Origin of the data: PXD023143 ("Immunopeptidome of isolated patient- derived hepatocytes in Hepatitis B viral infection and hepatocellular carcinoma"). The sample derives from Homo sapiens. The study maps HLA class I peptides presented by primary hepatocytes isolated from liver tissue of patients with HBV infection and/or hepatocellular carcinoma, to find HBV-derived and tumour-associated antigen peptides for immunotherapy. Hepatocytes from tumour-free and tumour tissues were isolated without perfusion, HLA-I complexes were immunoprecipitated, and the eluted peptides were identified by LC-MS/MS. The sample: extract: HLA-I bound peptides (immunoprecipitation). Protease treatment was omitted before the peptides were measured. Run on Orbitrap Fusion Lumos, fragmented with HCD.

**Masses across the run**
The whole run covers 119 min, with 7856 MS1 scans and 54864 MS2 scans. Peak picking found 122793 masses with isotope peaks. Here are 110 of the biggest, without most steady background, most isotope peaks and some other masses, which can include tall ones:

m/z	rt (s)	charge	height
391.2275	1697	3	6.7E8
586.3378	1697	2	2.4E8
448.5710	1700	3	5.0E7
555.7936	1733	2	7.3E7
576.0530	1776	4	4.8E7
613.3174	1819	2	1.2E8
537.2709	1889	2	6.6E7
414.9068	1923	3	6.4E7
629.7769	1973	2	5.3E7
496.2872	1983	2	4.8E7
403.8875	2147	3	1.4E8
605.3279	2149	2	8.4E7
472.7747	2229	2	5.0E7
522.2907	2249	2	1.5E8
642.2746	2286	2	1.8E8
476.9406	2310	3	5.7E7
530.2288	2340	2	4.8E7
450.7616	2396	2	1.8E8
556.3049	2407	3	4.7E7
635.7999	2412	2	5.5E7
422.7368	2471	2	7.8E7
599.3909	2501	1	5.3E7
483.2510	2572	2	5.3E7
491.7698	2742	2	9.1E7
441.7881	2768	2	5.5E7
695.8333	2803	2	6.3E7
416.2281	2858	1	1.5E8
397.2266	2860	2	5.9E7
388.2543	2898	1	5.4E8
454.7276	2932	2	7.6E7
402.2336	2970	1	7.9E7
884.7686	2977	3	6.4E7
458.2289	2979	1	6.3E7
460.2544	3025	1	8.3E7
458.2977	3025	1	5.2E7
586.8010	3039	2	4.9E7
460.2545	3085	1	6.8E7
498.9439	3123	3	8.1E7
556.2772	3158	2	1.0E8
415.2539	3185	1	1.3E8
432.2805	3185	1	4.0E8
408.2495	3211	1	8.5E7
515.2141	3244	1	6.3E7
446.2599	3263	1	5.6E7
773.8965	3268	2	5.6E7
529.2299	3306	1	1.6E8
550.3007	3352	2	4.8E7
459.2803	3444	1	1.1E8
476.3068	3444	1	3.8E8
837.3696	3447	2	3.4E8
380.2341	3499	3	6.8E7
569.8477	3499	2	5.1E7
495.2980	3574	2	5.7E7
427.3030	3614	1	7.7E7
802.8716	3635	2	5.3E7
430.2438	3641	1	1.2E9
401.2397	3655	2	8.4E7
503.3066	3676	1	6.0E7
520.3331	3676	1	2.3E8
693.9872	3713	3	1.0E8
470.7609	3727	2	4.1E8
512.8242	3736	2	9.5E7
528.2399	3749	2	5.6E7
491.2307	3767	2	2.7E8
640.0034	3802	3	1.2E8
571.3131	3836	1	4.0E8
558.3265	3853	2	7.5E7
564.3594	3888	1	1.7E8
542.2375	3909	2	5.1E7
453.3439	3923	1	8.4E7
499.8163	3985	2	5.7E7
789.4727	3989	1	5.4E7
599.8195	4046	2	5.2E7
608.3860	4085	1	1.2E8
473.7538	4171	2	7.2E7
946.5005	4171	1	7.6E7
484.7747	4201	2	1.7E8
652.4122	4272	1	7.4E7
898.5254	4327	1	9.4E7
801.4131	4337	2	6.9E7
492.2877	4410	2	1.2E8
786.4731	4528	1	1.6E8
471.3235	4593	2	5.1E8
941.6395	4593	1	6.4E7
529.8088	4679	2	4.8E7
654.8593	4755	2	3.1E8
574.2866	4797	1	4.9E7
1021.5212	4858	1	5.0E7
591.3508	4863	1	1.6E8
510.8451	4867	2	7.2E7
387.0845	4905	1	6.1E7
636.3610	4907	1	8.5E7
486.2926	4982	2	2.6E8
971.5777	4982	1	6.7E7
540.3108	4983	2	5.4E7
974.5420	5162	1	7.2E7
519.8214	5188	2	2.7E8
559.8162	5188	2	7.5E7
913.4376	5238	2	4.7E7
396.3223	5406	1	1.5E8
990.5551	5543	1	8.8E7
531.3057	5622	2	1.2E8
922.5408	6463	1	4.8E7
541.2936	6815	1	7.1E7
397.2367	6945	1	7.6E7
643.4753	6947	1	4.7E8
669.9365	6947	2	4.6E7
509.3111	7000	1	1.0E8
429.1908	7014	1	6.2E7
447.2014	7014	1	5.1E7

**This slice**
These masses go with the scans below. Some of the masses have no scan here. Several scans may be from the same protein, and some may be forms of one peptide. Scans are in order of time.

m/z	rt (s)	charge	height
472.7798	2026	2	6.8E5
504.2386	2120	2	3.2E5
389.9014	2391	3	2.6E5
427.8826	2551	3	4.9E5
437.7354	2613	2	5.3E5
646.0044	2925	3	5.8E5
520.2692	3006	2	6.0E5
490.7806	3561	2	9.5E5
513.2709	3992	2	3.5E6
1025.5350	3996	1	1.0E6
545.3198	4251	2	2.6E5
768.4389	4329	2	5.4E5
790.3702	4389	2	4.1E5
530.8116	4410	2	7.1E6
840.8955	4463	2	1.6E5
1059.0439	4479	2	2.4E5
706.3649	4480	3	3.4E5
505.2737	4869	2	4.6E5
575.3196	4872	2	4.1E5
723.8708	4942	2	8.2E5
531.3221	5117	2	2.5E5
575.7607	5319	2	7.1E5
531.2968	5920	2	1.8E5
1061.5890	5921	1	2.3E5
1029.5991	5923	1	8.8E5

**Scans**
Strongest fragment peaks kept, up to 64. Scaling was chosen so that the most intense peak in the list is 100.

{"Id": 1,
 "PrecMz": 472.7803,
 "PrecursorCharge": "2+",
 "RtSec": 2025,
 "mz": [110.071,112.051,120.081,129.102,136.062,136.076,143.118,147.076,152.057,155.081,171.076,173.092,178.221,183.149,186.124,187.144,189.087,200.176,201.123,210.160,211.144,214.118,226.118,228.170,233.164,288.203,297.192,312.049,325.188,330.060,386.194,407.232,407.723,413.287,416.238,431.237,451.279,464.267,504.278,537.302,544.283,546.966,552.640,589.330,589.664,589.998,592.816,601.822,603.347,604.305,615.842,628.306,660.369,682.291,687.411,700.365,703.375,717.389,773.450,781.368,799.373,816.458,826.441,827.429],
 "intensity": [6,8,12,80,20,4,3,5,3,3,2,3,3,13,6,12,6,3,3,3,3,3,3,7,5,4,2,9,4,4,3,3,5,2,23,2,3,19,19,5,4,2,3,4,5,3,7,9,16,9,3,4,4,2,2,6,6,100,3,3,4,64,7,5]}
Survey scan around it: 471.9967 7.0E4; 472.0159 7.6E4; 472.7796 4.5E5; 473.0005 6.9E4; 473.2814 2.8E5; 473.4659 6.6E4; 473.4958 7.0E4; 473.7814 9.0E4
Matches:
1. KVNVSERL: 99%
Marked peaks:
288.20	y2
504.28	y4
603.35	y5
717.39	y6
816.46	y7
228.17	b2
407.23	b7^2+
700.37	y6-NH3
210.16	b2-H2O
211.14	b2-NH3
325.19	b3-NH3
200.18	a2
464.27	parent-NH3^2+
186.12	internal VN-CO
214.12	internal VN

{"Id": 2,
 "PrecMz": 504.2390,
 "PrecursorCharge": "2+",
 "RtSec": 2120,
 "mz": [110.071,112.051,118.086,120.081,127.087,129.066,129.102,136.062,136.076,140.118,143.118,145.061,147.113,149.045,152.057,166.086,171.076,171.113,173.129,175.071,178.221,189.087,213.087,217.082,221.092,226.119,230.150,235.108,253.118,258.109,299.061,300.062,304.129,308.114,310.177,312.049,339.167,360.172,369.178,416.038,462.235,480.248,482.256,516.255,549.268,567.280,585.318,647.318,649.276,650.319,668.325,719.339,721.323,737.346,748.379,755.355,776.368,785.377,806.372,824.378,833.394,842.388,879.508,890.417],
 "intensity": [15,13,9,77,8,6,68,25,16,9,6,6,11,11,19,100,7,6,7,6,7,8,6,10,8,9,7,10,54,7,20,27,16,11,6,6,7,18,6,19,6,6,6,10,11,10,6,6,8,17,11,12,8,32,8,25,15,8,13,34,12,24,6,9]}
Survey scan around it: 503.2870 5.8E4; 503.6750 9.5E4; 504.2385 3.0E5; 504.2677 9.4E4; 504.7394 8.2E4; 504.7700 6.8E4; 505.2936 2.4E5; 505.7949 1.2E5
Matches:
1. KTYSSTSSF: 99%
Marked peaks:
166.09	y1
253.12	y2
230.15	b2
480.25	b4
567.28	b5
668.33	b6
755.36	b7
842.39	b8
235.11	y2-H2O
462.24	b4-H2O
549.27	b5-H2O
650.32	b6-H2O
737.35	b7-H2O
369.18	b7-H2O^2+
824.38	b8-H2O
171.08	internal ST-H2O
175.07	internal SS
189.09	internal ST
120.08	imm. F
136.08	imm. Y

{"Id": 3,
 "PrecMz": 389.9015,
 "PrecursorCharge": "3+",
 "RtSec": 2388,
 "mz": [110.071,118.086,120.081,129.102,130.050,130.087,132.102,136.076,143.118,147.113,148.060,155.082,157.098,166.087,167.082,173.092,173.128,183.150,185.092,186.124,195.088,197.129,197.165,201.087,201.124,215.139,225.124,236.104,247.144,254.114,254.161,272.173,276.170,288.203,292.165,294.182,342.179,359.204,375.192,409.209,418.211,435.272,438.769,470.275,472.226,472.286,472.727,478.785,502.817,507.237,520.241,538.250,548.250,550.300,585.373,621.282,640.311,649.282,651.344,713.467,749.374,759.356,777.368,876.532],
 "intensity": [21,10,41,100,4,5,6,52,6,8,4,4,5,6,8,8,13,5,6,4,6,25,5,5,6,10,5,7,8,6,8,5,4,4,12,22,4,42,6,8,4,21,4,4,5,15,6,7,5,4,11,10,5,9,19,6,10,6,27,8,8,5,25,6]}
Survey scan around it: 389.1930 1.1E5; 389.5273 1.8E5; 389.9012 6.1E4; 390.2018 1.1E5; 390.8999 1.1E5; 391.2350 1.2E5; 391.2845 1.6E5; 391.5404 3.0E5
Matches:
1. YKYKLLPRS: 99%
Marked peaks:
359.20	y3
472.29	y4
585.37	y5
713.47	y6
876.53	y7
438.77	y7^2+
502.82	y8^2+
292.17	b2
342.18	y3-NH3
136.08	imm. Y

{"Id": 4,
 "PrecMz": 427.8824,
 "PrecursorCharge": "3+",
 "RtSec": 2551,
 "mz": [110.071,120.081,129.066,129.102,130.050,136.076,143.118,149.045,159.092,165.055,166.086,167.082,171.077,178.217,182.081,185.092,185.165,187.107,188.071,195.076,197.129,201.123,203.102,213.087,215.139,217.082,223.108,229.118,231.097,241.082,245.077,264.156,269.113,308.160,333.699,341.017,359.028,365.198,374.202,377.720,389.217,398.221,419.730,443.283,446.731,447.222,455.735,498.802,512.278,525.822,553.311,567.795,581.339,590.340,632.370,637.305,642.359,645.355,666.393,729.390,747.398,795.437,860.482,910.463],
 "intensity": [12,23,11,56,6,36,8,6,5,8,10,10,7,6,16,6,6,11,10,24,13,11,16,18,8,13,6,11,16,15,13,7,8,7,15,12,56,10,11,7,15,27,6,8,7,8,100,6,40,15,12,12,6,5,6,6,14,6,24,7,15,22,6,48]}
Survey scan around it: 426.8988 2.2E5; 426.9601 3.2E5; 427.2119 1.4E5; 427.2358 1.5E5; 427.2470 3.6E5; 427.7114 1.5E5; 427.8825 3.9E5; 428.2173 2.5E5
Matches:
1. EEIDEIRKSY: 99%
Marked peaks:
182.08	y1
269.11	y2
553.31	y4
666.39	y5
333.70	y5^2+
795.44	y6
398.22	y6^2+
910.46	y7
455.74	y7^2+
512.28	y8^2+
389.22	y6-H2O^2+
446.73	y7-H2O^2+
447.22	y7-NH3^2+
567.80	y9-H2O^2+
241.08	b2-H2O
231.10	a2
201.12	internal ID-CO
217.08	internal DE-CO
229.12	internal ID
245.08	internal DE
136.08	imm. Y

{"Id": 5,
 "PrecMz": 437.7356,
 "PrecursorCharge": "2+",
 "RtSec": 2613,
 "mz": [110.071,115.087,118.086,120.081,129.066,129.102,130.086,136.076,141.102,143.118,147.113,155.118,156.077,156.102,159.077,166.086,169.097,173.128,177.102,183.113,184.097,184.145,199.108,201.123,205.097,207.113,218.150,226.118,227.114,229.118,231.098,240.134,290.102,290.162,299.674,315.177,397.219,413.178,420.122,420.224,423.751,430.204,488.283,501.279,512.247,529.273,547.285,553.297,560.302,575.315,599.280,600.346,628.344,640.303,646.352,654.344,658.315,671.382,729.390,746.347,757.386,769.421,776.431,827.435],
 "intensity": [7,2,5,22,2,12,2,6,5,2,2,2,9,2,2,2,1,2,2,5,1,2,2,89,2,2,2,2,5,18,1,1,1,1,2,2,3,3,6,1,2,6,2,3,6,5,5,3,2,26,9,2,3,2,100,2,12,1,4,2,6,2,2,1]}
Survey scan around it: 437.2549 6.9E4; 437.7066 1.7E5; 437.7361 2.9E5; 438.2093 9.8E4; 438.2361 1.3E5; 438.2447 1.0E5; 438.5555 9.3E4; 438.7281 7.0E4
Matches:
1. DLASRDVV: 99%
Marked peaks:
118.09	y1
488.28	y4
575.32	y5
646.35	y6
229.12	b2
658.32	b6
757.39	b7
628.34	y6-H2O
640.30	b6-H2O
201.12	a2
729.39	a7
159.08	internal AS
315.18	internal ASR
430.20	internal ASRD

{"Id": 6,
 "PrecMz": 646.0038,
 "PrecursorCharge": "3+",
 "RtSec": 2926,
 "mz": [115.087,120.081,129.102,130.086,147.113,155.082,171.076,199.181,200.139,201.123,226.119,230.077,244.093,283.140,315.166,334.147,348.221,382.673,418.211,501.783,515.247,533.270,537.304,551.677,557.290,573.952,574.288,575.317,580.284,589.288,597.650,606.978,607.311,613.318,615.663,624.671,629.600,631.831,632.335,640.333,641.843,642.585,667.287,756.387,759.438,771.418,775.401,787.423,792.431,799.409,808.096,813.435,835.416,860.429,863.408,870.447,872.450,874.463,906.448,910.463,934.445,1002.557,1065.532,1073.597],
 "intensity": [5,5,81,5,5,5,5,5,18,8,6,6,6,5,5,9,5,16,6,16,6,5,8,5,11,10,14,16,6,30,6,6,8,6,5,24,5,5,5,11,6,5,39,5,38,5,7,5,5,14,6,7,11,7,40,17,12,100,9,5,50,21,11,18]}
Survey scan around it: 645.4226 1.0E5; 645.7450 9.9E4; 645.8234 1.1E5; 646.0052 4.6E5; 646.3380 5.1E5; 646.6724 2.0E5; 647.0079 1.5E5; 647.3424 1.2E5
Matches:
1. M[+15.9949]ERYAPVAKDLASRDVV: 99%
Marked peaks:
575.32	y5
759.44	y7
874.46	y8
1002.56	y9
501.78	y9^2+
1073.60	y10
537.30	y10^2+
667.29	b5
334.15	b5^2+
382.67	b6^2+
863.41	b7
934.45	b8
589.29	b10^2+
860.43	b15^2+
315.17	y6-NH3^2+
799.41	b7-CH4SO
870.45	b8-CH4SO
580.28	b10-H2O^2+
835.42	a7
906.45	a8
624.67	parent-CH4SO^3+
640.33	parent-NH3^3+
200.14	internal AK

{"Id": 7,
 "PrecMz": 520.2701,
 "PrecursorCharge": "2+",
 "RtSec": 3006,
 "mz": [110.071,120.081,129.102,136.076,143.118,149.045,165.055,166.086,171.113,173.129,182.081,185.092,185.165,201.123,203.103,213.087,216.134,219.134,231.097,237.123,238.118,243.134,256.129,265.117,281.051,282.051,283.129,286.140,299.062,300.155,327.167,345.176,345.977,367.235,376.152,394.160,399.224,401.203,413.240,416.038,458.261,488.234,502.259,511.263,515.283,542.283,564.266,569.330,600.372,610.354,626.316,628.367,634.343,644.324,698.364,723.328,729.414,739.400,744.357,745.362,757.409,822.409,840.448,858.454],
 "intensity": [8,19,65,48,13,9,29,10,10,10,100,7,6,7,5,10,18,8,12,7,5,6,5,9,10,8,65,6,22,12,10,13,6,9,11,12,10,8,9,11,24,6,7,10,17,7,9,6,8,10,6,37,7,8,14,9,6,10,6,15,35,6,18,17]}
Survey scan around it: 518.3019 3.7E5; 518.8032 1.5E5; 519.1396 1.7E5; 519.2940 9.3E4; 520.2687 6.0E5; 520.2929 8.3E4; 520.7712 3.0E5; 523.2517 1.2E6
Matches:
1. SKELGIETY: 99%
Marked peaks:
182.08	y1
283.13	y2
216.13	b2
345.18	b3
458.26	b4
515.28	b5
628.37	b6
757.41	b7
858.45	b8
265.12	y2-H2O
394.16	y3-H2O
564.27	y5-H2O
327.17	b3-H2O
610.35	b6-H2O
739.40	b7-H2O
840.45	b8-H2O
600.37	a6
729.41	a7
511.26	parent-H2O^2+
143.12	internal LG-CO
171.11	internal LG
203.10	internal ET-CO
213.09	internal ET-H2O
231.10	internal ET
243.13	internal EL
300.16	internal ELG
401.20	internal GIET
413.24	internal ELGI
136.08	imm. Y

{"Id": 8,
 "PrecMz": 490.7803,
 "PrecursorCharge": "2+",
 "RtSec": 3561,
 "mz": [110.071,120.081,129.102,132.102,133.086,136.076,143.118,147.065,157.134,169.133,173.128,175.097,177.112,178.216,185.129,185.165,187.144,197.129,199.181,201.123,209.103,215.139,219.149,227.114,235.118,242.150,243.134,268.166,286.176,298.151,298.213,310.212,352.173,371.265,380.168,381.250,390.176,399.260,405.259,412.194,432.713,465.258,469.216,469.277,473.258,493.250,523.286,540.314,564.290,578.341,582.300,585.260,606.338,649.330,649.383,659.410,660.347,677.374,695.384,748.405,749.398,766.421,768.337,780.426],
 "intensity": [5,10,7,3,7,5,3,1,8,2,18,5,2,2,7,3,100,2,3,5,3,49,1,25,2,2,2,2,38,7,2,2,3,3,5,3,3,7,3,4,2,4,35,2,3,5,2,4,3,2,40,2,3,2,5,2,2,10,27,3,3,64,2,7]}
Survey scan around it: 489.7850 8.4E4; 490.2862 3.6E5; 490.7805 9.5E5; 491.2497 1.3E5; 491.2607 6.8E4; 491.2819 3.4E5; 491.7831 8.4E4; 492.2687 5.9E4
Matches:
1. TLALLGNAHA: 99%
Marked peaks:
227.11	y2
298.15	y3
412.19	y4
469.22	y5
582.30	y6
695.38	y7
766.42	y8
215.14	b2
286.18	b3
399.26	b4
209.10	y2-H2O
749.40	y8-NH3
197.13	b2-H2O
268.17	b3-H2O
381.25	b4-H2O
187.14	a2
371.27	a4
157.13	internal LA-CO
185.13	internal LA
298.21	internal LAL
380.17	internal GNAH
110.07	imm. H

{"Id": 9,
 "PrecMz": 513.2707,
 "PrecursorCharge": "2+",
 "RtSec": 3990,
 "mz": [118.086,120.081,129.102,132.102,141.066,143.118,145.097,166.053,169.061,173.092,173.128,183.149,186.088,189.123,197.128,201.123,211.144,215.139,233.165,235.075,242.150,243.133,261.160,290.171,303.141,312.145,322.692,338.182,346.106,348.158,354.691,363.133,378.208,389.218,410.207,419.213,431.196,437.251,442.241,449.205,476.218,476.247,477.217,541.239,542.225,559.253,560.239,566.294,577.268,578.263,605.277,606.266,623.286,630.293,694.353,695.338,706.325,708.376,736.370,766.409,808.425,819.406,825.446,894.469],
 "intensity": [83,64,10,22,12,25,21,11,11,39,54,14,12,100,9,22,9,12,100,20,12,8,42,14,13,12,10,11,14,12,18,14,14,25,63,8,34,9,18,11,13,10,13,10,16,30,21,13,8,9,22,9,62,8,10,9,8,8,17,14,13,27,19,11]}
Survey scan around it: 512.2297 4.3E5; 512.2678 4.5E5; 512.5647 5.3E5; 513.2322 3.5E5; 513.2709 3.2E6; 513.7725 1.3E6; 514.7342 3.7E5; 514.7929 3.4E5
Matches:
1. FLQSM[+15.9949]ITAV: 99%
Marked peaks:
118.09	y1
189.12	y2
290.17	y3
261.16	b2
389.22	b3
476.25	b4
623.29	b5
736.37	b6
605.28	b5-H2O
819.41	b7-H2O
233.17	a2
708.38	a6
145.10	internal TA-CO
173.09	internal TA
197.13	internal IT-H2O
215.14	internal IT
235.08	internal SM[+15.9949]
242.15	internal LQ
348.16	internal SM[+15.9949]I
363.13	internal QSM[+15.9949]
449.21	internal SM[+15.9949]IT
476.22	internal LQSM[+15.9949]
120.08	imm. F

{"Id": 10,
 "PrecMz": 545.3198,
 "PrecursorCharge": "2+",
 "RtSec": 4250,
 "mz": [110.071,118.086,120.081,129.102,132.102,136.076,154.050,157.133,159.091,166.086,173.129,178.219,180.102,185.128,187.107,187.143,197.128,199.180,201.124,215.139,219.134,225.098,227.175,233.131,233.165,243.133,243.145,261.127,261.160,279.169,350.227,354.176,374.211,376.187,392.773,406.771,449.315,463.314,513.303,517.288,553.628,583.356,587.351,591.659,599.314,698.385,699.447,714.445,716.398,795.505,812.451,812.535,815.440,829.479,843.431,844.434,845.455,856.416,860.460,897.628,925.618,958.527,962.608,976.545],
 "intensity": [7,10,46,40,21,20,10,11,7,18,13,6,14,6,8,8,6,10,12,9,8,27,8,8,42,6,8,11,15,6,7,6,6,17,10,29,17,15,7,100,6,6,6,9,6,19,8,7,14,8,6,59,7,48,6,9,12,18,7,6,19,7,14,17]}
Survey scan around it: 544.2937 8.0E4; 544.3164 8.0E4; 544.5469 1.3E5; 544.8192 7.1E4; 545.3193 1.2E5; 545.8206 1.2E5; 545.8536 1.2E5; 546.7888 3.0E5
Matches:
1. IFDLQNKVL: 99%
Marked peaks:
132.10	y1
714.45	y6
829.48	y7
976.55	y8
261.16	b2
376.19	b3
958.53	b8
812.45	y7-NH3
599.31	b5-H2O
233.17	a2
120.08	imm. F

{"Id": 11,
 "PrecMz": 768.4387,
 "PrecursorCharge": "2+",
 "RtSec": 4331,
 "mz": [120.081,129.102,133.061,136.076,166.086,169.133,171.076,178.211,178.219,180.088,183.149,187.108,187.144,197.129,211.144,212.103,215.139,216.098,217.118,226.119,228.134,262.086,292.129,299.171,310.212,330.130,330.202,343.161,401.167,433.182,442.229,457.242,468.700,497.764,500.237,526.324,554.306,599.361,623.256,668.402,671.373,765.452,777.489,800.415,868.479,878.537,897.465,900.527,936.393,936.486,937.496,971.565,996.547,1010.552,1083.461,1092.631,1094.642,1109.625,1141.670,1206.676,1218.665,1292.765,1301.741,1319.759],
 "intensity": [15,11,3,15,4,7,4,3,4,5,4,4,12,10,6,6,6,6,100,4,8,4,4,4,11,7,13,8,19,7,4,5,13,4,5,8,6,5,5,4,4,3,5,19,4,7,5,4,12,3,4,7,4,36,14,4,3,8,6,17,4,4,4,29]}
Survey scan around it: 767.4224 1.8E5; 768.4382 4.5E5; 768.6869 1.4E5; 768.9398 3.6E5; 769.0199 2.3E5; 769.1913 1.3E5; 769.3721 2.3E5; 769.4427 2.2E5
Matches:
1. AGVDVTKEPIPVLPT: 99%
Marked peaks:
217.12	y2
330.20	y3
526.32	y5
1094.64	y10
228.13	b3
343.16	b4
442.23	b5
671.37	b7
800.42	b8
897.47	b9
1010.55	b10
554.31	b11^2+
1206.68	b12
1319.76	b13
1301.74	b13-H2O
169.13	internal PV-CO
183.15	internal PI-CO
197.13	internal PV
211.14	internal PI
310.21	internal IPV

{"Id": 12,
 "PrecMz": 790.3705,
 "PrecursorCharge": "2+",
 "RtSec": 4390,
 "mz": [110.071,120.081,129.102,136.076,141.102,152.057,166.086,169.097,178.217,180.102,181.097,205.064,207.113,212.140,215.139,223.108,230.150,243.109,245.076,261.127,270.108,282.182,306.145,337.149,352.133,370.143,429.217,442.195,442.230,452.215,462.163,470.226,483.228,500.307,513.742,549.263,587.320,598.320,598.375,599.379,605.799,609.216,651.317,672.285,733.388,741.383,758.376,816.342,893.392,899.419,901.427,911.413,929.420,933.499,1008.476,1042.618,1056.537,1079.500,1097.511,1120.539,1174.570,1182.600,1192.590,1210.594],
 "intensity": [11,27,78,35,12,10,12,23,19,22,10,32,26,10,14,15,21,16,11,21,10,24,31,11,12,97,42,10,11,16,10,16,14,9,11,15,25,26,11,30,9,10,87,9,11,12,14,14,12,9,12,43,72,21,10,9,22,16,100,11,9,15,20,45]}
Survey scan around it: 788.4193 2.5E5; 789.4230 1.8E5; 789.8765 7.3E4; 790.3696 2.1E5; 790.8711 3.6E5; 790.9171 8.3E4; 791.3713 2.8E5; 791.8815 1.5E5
Matches:
1. DDTKPDGSLPAIM[+15.9949]GF: 99%
Marked peaks:
166.09	y1
223.11	y2
370.14	y3
483.23	y4
651.32	y6
1120.54	y11
672.29	b6
816.34	b8
929.42	b9
513.74	b10^2+
1097.51	b11
549.26	b11^2+
1210.59	b12
605.80	b12^2+
306.15	y3-CH4SO
352.13	y3-H2O
587.32	y6-CH4SO
1056.54	y11-CH4SO
442.20	b4-H2O
911.41	b9-H2O
1008.48	b10-H2O
1079.50	b11-H2O
1192.59	b12-H2O
901.43	a9
1182.60	a12
141.10	internal PA-CO
169.10	internal PA
205.06	internal M[+15.9949]G
212.14	internal TK-H2O
230.15	internal TK
261.13	internal IM[+15.9949]
270.11	internal PDG
282.18	internal LPA
429.22	internal PAIM[+15.9949]
442.23	internal DTKP
470.23	internal PDGSL
120.08	imm. F

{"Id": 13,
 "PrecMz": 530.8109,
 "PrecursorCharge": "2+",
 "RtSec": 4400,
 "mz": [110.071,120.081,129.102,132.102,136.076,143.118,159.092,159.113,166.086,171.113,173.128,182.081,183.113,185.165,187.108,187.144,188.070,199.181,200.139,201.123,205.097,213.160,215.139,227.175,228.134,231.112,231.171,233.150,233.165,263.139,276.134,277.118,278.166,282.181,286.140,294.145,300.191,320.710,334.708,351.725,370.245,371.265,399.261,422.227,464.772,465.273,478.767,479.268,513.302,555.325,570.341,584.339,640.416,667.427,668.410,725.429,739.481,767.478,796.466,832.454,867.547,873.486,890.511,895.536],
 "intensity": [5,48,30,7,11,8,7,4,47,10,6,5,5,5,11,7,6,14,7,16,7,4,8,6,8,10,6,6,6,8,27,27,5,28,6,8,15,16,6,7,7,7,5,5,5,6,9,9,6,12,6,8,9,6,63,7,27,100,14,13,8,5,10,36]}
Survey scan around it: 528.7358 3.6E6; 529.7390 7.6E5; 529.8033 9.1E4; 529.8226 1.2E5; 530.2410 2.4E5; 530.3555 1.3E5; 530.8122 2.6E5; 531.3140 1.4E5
Matches:
1. VAIRDIVQF: 99%
Marked peaks:
166.09	y1
294.15	y2
890.51	y7
171.11	b2
555.33	b5
278.17	b5^2+
668.41	b6
334.71	b6^2+
767.48	b7
895.54	b8
276.13	y2-H2O
277.12	y2-NH3
873.49	y7-NH3
143.12	a2
640.42	a6
739.48	a7
867.55	a8
185.17	internal IV-CO
200.14	internal VQ-CO
213.16	internal IV
228.13	internal VQ
120.08	imm. F

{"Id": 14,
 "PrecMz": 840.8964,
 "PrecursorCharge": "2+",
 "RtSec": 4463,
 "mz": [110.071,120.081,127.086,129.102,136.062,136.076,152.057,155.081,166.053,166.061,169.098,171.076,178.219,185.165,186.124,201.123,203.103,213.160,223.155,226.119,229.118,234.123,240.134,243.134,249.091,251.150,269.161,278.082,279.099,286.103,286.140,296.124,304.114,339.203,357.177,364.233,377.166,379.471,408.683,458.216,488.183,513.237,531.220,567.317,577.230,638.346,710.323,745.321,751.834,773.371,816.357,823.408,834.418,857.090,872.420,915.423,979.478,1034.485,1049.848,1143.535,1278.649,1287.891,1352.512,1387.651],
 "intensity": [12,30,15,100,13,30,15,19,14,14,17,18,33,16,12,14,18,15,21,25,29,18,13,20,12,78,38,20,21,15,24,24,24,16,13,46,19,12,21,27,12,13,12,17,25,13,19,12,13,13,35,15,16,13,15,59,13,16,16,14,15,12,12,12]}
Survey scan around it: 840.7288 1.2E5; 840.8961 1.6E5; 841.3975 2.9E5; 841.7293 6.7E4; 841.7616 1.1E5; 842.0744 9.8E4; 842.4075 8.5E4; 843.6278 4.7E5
Matches:
1. M[+15.9949]TEQAPAAVVELENY: 95%
Marked peaks:
296.12	y2
249.09	b2
577.23	b5
745.32	b7
816.36	b8
915.42	b9
1143.54	b11
279.10	y2-NH3
488.18	b4-H2O
136.08	imm. Y

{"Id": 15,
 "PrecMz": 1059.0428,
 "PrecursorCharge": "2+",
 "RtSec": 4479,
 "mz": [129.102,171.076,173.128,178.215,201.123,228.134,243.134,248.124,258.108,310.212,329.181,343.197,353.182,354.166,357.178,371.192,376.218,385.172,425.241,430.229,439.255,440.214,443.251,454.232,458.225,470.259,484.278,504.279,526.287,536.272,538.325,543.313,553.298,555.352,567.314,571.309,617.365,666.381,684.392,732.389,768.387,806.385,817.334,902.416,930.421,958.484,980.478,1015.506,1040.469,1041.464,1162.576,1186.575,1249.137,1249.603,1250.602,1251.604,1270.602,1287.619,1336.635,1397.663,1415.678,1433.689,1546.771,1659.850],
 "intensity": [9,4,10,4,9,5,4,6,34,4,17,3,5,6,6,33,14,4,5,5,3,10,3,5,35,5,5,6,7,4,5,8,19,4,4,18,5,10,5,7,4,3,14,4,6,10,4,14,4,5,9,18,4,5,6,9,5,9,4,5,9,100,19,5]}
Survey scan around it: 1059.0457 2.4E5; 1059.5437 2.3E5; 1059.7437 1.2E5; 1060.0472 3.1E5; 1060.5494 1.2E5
Matches:
1. TVQELLPSSFGPEDLQKTQ: 99%
Marked peaks:
248.12	y2
376.22	y3
504.28	y4
617.37	y5
732.39	y6
958.48	y8
1015.51	y9
1162.58	y10
1249.60	y11
1336.64	y12
1433.69	y13
1546.77	y14
1659.85	y15
201.12	b2
329.18	b3
458.23	b4
571.31	b5
684.39	b6
1415.68	y13-H2O
440.21	b4-H2O
553.30	b5-H2O
666.38	b6-H2O
173.13	a2
430.23	a4
543.31	a5
228.13	internal VQ
243.13	internal EL
258.11	internal QE
353.18	internal QEL-H2O
357.18	internal VQE
371.19	internal QEL
470.26	internal VQEL
484.28	internal QELL
1250.60	y11 M+1

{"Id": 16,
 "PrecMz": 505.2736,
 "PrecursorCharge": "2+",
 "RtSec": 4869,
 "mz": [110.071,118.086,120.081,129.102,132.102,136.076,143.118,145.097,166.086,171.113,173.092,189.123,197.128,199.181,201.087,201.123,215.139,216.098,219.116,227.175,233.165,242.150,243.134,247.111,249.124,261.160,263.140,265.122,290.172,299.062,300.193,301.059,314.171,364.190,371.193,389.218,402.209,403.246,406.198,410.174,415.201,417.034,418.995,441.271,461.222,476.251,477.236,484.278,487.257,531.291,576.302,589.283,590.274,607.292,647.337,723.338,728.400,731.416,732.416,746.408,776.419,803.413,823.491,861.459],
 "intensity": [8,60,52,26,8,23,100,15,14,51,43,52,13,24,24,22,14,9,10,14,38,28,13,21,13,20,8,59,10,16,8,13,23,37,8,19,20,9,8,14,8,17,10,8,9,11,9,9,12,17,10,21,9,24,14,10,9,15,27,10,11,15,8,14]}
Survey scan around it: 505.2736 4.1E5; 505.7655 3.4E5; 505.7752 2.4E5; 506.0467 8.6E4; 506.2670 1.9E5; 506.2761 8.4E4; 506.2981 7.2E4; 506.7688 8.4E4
Relative to scan 9, the neutral mass is about 15.99 Da lighter. Shared peaks include that scan's b2, b3, b4, y1, y2 and y3. Moved by the same mass: that scan's b5 to 607.29.
Matches:
1. FLQSMITAV: 99%
Marked peaks:
118.09	y1
189.12	y2
290.17	y3
261.16	b2
389.22	b3
476.25	b4
607.29	b5
171.11	y2-H2O
589.28	b5-H2O
803.41	b7-H2O
233.17	a2
120.08	imm. F

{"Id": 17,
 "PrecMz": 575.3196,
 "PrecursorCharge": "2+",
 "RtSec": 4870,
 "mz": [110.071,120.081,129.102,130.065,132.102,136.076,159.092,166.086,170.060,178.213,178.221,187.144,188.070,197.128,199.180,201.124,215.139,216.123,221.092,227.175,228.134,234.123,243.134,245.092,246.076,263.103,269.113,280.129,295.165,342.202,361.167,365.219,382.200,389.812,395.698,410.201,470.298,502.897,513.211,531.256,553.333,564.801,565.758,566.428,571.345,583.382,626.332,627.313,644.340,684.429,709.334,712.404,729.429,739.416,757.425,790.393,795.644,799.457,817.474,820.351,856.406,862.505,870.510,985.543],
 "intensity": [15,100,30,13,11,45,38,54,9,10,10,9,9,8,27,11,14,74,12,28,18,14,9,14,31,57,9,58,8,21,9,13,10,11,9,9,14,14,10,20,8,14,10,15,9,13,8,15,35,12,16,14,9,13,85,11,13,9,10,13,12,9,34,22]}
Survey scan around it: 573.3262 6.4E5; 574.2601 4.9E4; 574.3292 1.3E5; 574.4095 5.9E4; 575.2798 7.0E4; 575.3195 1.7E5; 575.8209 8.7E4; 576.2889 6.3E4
Matches:
1. WTKDILINF: 99%
Marked peaks:
166.09	y1
280.13	y2
862.51	y7
531.26	b4
644.34	b5
757.43	b6
870.51	b7
263.10	y2-NH3
626.33	b5-H2O
627.31	b5-NH3
739.42	b6-H2O
729.43	a6
199.18	internal IL-CO
227.18	internal IL
228.13	internal IN
342.20	internal DIL
470.30	internal KDIL
120.08	imm. F
159.09	imm. W

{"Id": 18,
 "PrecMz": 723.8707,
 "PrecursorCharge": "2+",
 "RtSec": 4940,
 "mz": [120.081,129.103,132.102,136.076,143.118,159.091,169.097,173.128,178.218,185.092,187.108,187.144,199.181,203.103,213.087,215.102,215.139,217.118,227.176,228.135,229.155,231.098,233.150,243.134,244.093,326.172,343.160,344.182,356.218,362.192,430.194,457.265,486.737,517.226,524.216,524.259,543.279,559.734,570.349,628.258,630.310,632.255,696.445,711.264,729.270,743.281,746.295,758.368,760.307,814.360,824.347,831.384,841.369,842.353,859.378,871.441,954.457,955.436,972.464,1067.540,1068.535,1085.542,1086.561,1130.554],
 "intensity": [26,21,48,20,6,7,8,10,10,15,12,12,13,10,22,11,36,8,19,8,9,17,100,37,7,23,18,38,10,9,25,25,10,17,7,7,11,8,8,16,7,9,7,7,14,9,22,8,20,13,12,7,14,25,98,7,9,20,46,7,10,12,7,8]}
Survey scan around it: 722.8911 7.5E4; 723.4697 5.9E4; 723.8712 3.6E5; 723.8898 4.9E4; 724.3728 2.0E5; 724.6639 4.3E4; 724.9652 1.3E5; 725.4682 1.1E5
Matches:
1. VDQSSDNIIIETL: 99%
Marked peaks:
132.10	y1
233.15	y2
362.19	y3
215.10	b2
343.16	b3
430.19	b4
517.23	b5
632.26	b6
746.30	b7
859.38	b8
972.46	b9
1085.54	b10
215.14	y2-H2O
344.18	y3-H2O
457.27	y4-H2O
570.35	y5-H2O
1086.56	y10-H2O
729.27	b7-NH3
841.37	b8-H2O
842.35	b8-NH3
954.46	b9-H2O
955.44	b9-NH3
1067.54	b10-H2O
187.11	a2
831.38	a8
199.18	internal II-CO
203.10	internal ET-CO
213.09	internal ET-H2O
227.18	internal II
228.14	internal NI
231.10	internal ET
243.13	internal IE
244.09	internal DQ
356.22	internal IIE

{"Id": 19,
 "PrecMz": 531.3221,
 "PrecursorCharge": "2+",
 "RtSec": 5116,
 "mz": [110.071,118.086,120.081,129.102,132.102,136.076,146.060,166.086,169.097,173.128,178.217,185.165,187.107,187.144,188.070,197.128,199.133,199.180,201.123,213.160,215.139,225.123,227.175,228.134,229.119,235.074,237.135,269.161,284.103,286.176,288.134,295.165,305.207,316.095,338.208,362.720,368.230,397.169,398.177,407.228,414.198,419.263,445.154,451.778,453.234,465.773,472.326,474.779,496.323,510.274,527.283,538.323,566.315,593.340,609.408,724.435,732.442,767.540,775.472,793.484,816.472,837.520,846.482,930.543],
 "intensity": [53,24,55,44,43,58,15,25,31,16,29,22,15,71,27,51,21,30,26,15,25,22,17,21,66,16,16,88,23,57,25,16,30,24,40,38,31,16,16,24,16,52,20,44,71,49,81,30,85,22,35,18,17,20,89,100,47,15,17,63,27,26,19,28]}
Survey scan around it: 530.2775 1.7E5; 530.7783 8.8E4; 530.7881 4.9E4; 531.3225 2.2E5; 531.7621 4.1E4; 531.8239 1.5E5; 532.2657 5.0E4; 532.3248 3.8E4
Matches:
1. [-17.0265]-QLLDIKVHL: 99%
Marked peaks:
132.10	y1
269.16	y2
368.23	y3
496.32	y4
609.41	y5
305.21	y5^2+
724.44	y6
362.72	y6^2+
837.52	y7
419.26	y7^2+
225.12	b2
338.21	b3
453.23	b4
566.32	b5
793.48	b7
930.54	b8
465.77	b8^2+
775.47	b7-H2O
197.13	a2
538.32	a5
199.18	internal LL-CO
201.12	internal LD-CO
227.18	internal LL
229.12	internal LD
237.14	internal VH
110.07	imm. H

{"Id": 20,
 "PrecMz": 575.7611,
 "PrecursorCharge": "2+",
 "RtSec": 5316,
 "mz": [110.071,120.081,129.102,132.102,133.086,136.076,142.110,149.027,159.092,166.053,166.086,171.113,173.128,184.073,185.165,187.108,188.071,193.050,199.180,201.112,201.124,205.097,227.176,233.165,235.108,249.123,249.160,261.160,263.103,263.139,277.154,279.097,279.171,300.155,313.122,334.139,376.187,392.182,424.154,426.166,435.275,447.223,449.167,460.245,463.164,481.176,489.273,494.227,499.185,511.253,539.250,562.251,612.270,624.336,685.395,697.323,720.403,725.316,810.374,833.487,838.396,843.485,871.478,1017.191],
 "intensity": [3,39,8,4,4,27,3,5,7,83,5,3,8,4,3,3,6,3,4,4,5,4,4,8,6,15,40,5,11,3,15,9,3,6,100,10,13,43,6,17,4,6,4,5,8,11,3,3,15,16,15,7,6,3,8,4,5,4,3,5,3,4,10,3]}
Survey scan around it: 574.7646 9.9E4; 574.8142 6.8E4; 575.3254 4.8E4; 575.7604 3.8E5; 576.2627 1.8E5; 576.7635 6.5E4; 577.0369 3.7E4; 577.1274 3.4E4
Matches:
1. IYDFIGEFM[+15.9949]: 99%
Marked peaks:
166.05	y1
313.12	y2
499.19	y4
612.27	y5
277.15	b2
392.18	b3
539.25	b4
838.40	b7
249.12	y2-CH4SO
424.15	y3-H2O
481.18	y4-H2O
249.16	a2
511.25	a4
171.11	internal IG
233.17	internal FI-CO
235.11	internal DF-CO
261.16	internal FI
263.10	internal DF
279.10	internal YD
300.16	internal IGE
334.14	internal GEF
376.19	internal DFI
426.17	internal YDF
447.22	internal FIGE
120.08	imm. F
136.08	imm. Y

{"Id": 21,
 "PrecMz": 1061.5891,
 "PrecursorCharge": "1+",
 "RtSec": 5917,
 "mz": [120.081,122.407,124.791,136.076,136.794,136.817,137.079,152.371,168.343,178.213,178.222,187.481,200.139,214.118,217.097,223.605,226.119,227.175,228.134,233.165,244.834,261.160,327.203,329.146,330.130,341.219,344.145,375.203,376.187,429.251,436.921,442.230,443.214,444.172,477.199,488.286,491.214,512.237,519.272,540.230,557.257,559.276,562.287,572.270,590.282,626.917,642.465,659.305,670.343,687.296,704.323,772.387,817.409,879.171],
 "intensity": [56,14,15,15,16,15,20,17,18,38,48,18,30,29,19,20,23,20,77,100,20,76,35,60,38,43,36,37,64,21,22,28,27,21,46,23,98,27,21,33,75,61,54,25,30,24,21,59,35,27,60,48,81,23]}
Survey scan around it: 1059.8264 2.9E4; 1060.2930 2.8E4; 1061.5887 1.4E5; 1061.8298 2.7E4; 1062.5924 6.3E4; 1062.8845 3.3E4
Matches:
1. FLDDVNLIL: 99%
Marked peaks:
261.16	b2
376.19	b3
491.21	b4
590.28	b5
704.32	b6
817.41	b7
227.18	y2-H2O
572.27	b5-H2O
687.30	b6-NH3
233.17	a2
562.29	a5
327.20	internal VNL
329.15	internal DVN
330.13	internal DDV
341.22	internal NLI
344.15	internal LDD
442.23	internal DVNL
443.21	internal LDDV
444.17	internal DDVN
120.08	imm. F

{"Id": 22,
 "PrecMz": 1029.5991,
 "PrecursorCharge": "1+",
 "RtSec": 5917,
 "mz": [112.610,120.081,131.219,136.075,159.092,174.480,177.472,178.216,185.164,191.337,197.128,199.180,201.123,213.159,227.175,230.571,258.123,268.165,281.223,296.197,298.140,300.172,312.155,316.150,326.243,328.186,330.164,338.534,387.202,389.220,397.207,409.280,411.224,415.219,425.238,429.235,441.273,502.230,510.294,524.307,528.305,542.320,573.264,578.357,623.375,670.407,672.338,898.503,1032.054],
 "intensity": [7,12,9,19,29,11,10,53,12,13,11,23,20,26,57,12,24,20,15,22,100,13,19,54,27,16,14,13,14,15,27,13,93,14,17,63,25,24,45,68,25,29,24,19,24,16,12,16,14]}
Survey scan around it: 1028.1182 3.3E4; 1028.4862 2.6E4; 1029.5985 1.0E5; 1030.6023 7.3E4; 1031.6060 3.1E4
Matches:
1. ILVDTVWAL: 70%
2. LVLDSIIWA: 25%
Different peptides fit this precursor.
Marked peaks (top candidate):
389.22	y3
227.18	b2
326.24	b3
441.27	b4
542.32	b5
898.50	b8
524.31	b5-H2O
623.38	b6-H2O
199.18	a2
298.14	internal VDT-H2O
316.15	internal VDT
328.19	internal LVD
387.20	internal TVW
415.22	internal VDTV
429.24	internal LVDT
502.23	internal DTVW
159.09	imm. W

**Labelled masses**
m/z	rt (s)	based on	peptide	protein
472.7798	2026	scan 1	KVNVSERL	MAOA
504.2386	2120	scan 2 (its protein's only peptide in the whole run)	KTYSSTSSF	NOSTRIN (rests on one peptide)
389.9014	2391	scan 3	YKYKLLPRS	MAOA
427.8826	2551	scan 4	EEIDEIRKSY	FKBP15
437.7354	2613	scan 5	DLASRDVV	SDHA
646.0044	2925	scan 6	M[+15.9949]ERYAPVAKDLASRDVV	SDHA
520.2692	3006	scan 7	SKELGIETY	MAOA
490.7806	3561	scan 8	TLALLGNAHA	CETP
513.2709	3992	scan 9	FLQSM[+15.9949]ITAV	CETP
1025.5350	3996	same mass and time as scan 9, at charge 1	FLQSM[+15.9949]ITAV	CETP
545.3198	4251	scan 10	IFDLQNKVL	TAF1 (or a close relative)
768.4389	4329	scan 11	AGVDVTKEPIPVLPT	SDHA
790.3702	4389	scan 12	DDTKPDGSLPAIM[+15.9949]GF	MAOA
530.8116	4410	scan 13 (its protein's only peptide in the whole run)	VAIRDIVQF	CPNE3 (rests on one peptide)
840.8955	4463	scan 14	M[+15.9949]TEQAPAAVVELENY	SDHA
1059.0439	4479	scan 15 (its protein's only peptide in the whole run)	TVQELLPSSFGPEDLQKTQ	CDA (rests on one peptide)
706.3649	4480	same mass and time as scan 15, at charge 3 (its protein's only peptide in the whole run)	TVQELLPSSFGPEDLQKTQ	CDA (rests on one peptide)
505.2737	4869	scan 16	FLQSMITAV	CETP
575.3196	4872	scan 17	WTKDILINF	NPL
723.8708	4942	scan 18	VDQSSDNIIIETL	MAOA
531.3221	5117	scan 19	[-17.0265]-QLLDIKVHL	KRT27 (or a close relative), a contaminant
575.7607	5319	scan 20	IYDFIGEFM[+15.9949]	TMEM147
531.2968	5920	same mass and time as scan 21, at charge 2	FLDDVNLIL	TAF1 (or a close relative)
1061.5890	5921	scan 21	FLDDVNLIL	TAF1 (or a close relative)
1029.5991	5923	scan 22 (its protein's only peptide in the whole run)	ILVDTVWAL (uncertain)	KPNA4 (or a close relative), if the peptide is right (rests on one peptide)

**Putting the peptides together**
- Scans 1, 3, 7, 12 and 18: 5 peptides of Amine oxidase [flavin-containing] A (MAOA, P21397). These scans cover residues 81-97, 247-259, 338-352 and 519-527 of its 527 residues.
- Scans 5, 6, 11 and 14: 4 peptides of Succinate dehydrogenase [ubiquinone] flavoprotein subunit, mitochondrial (SDHA, P31040). These scans cover residues 142-156, 327-343 and 391-405 of its 664 residues.
- Scans 8, 9 and 16: 2 peptides of Cholesteryl ester transfer protein (CETP, P11597). These scans cover residues 8-17 and 425-433 of its 493 residues.
- Scans 10 and 21: 2 peptides of Transcription initiation factor TFIID subunit 1 (TAF1, P21675). These scans cover residues 1090-1098 and 1589-1597 of its 1893 residues. Each could also come from a close relative.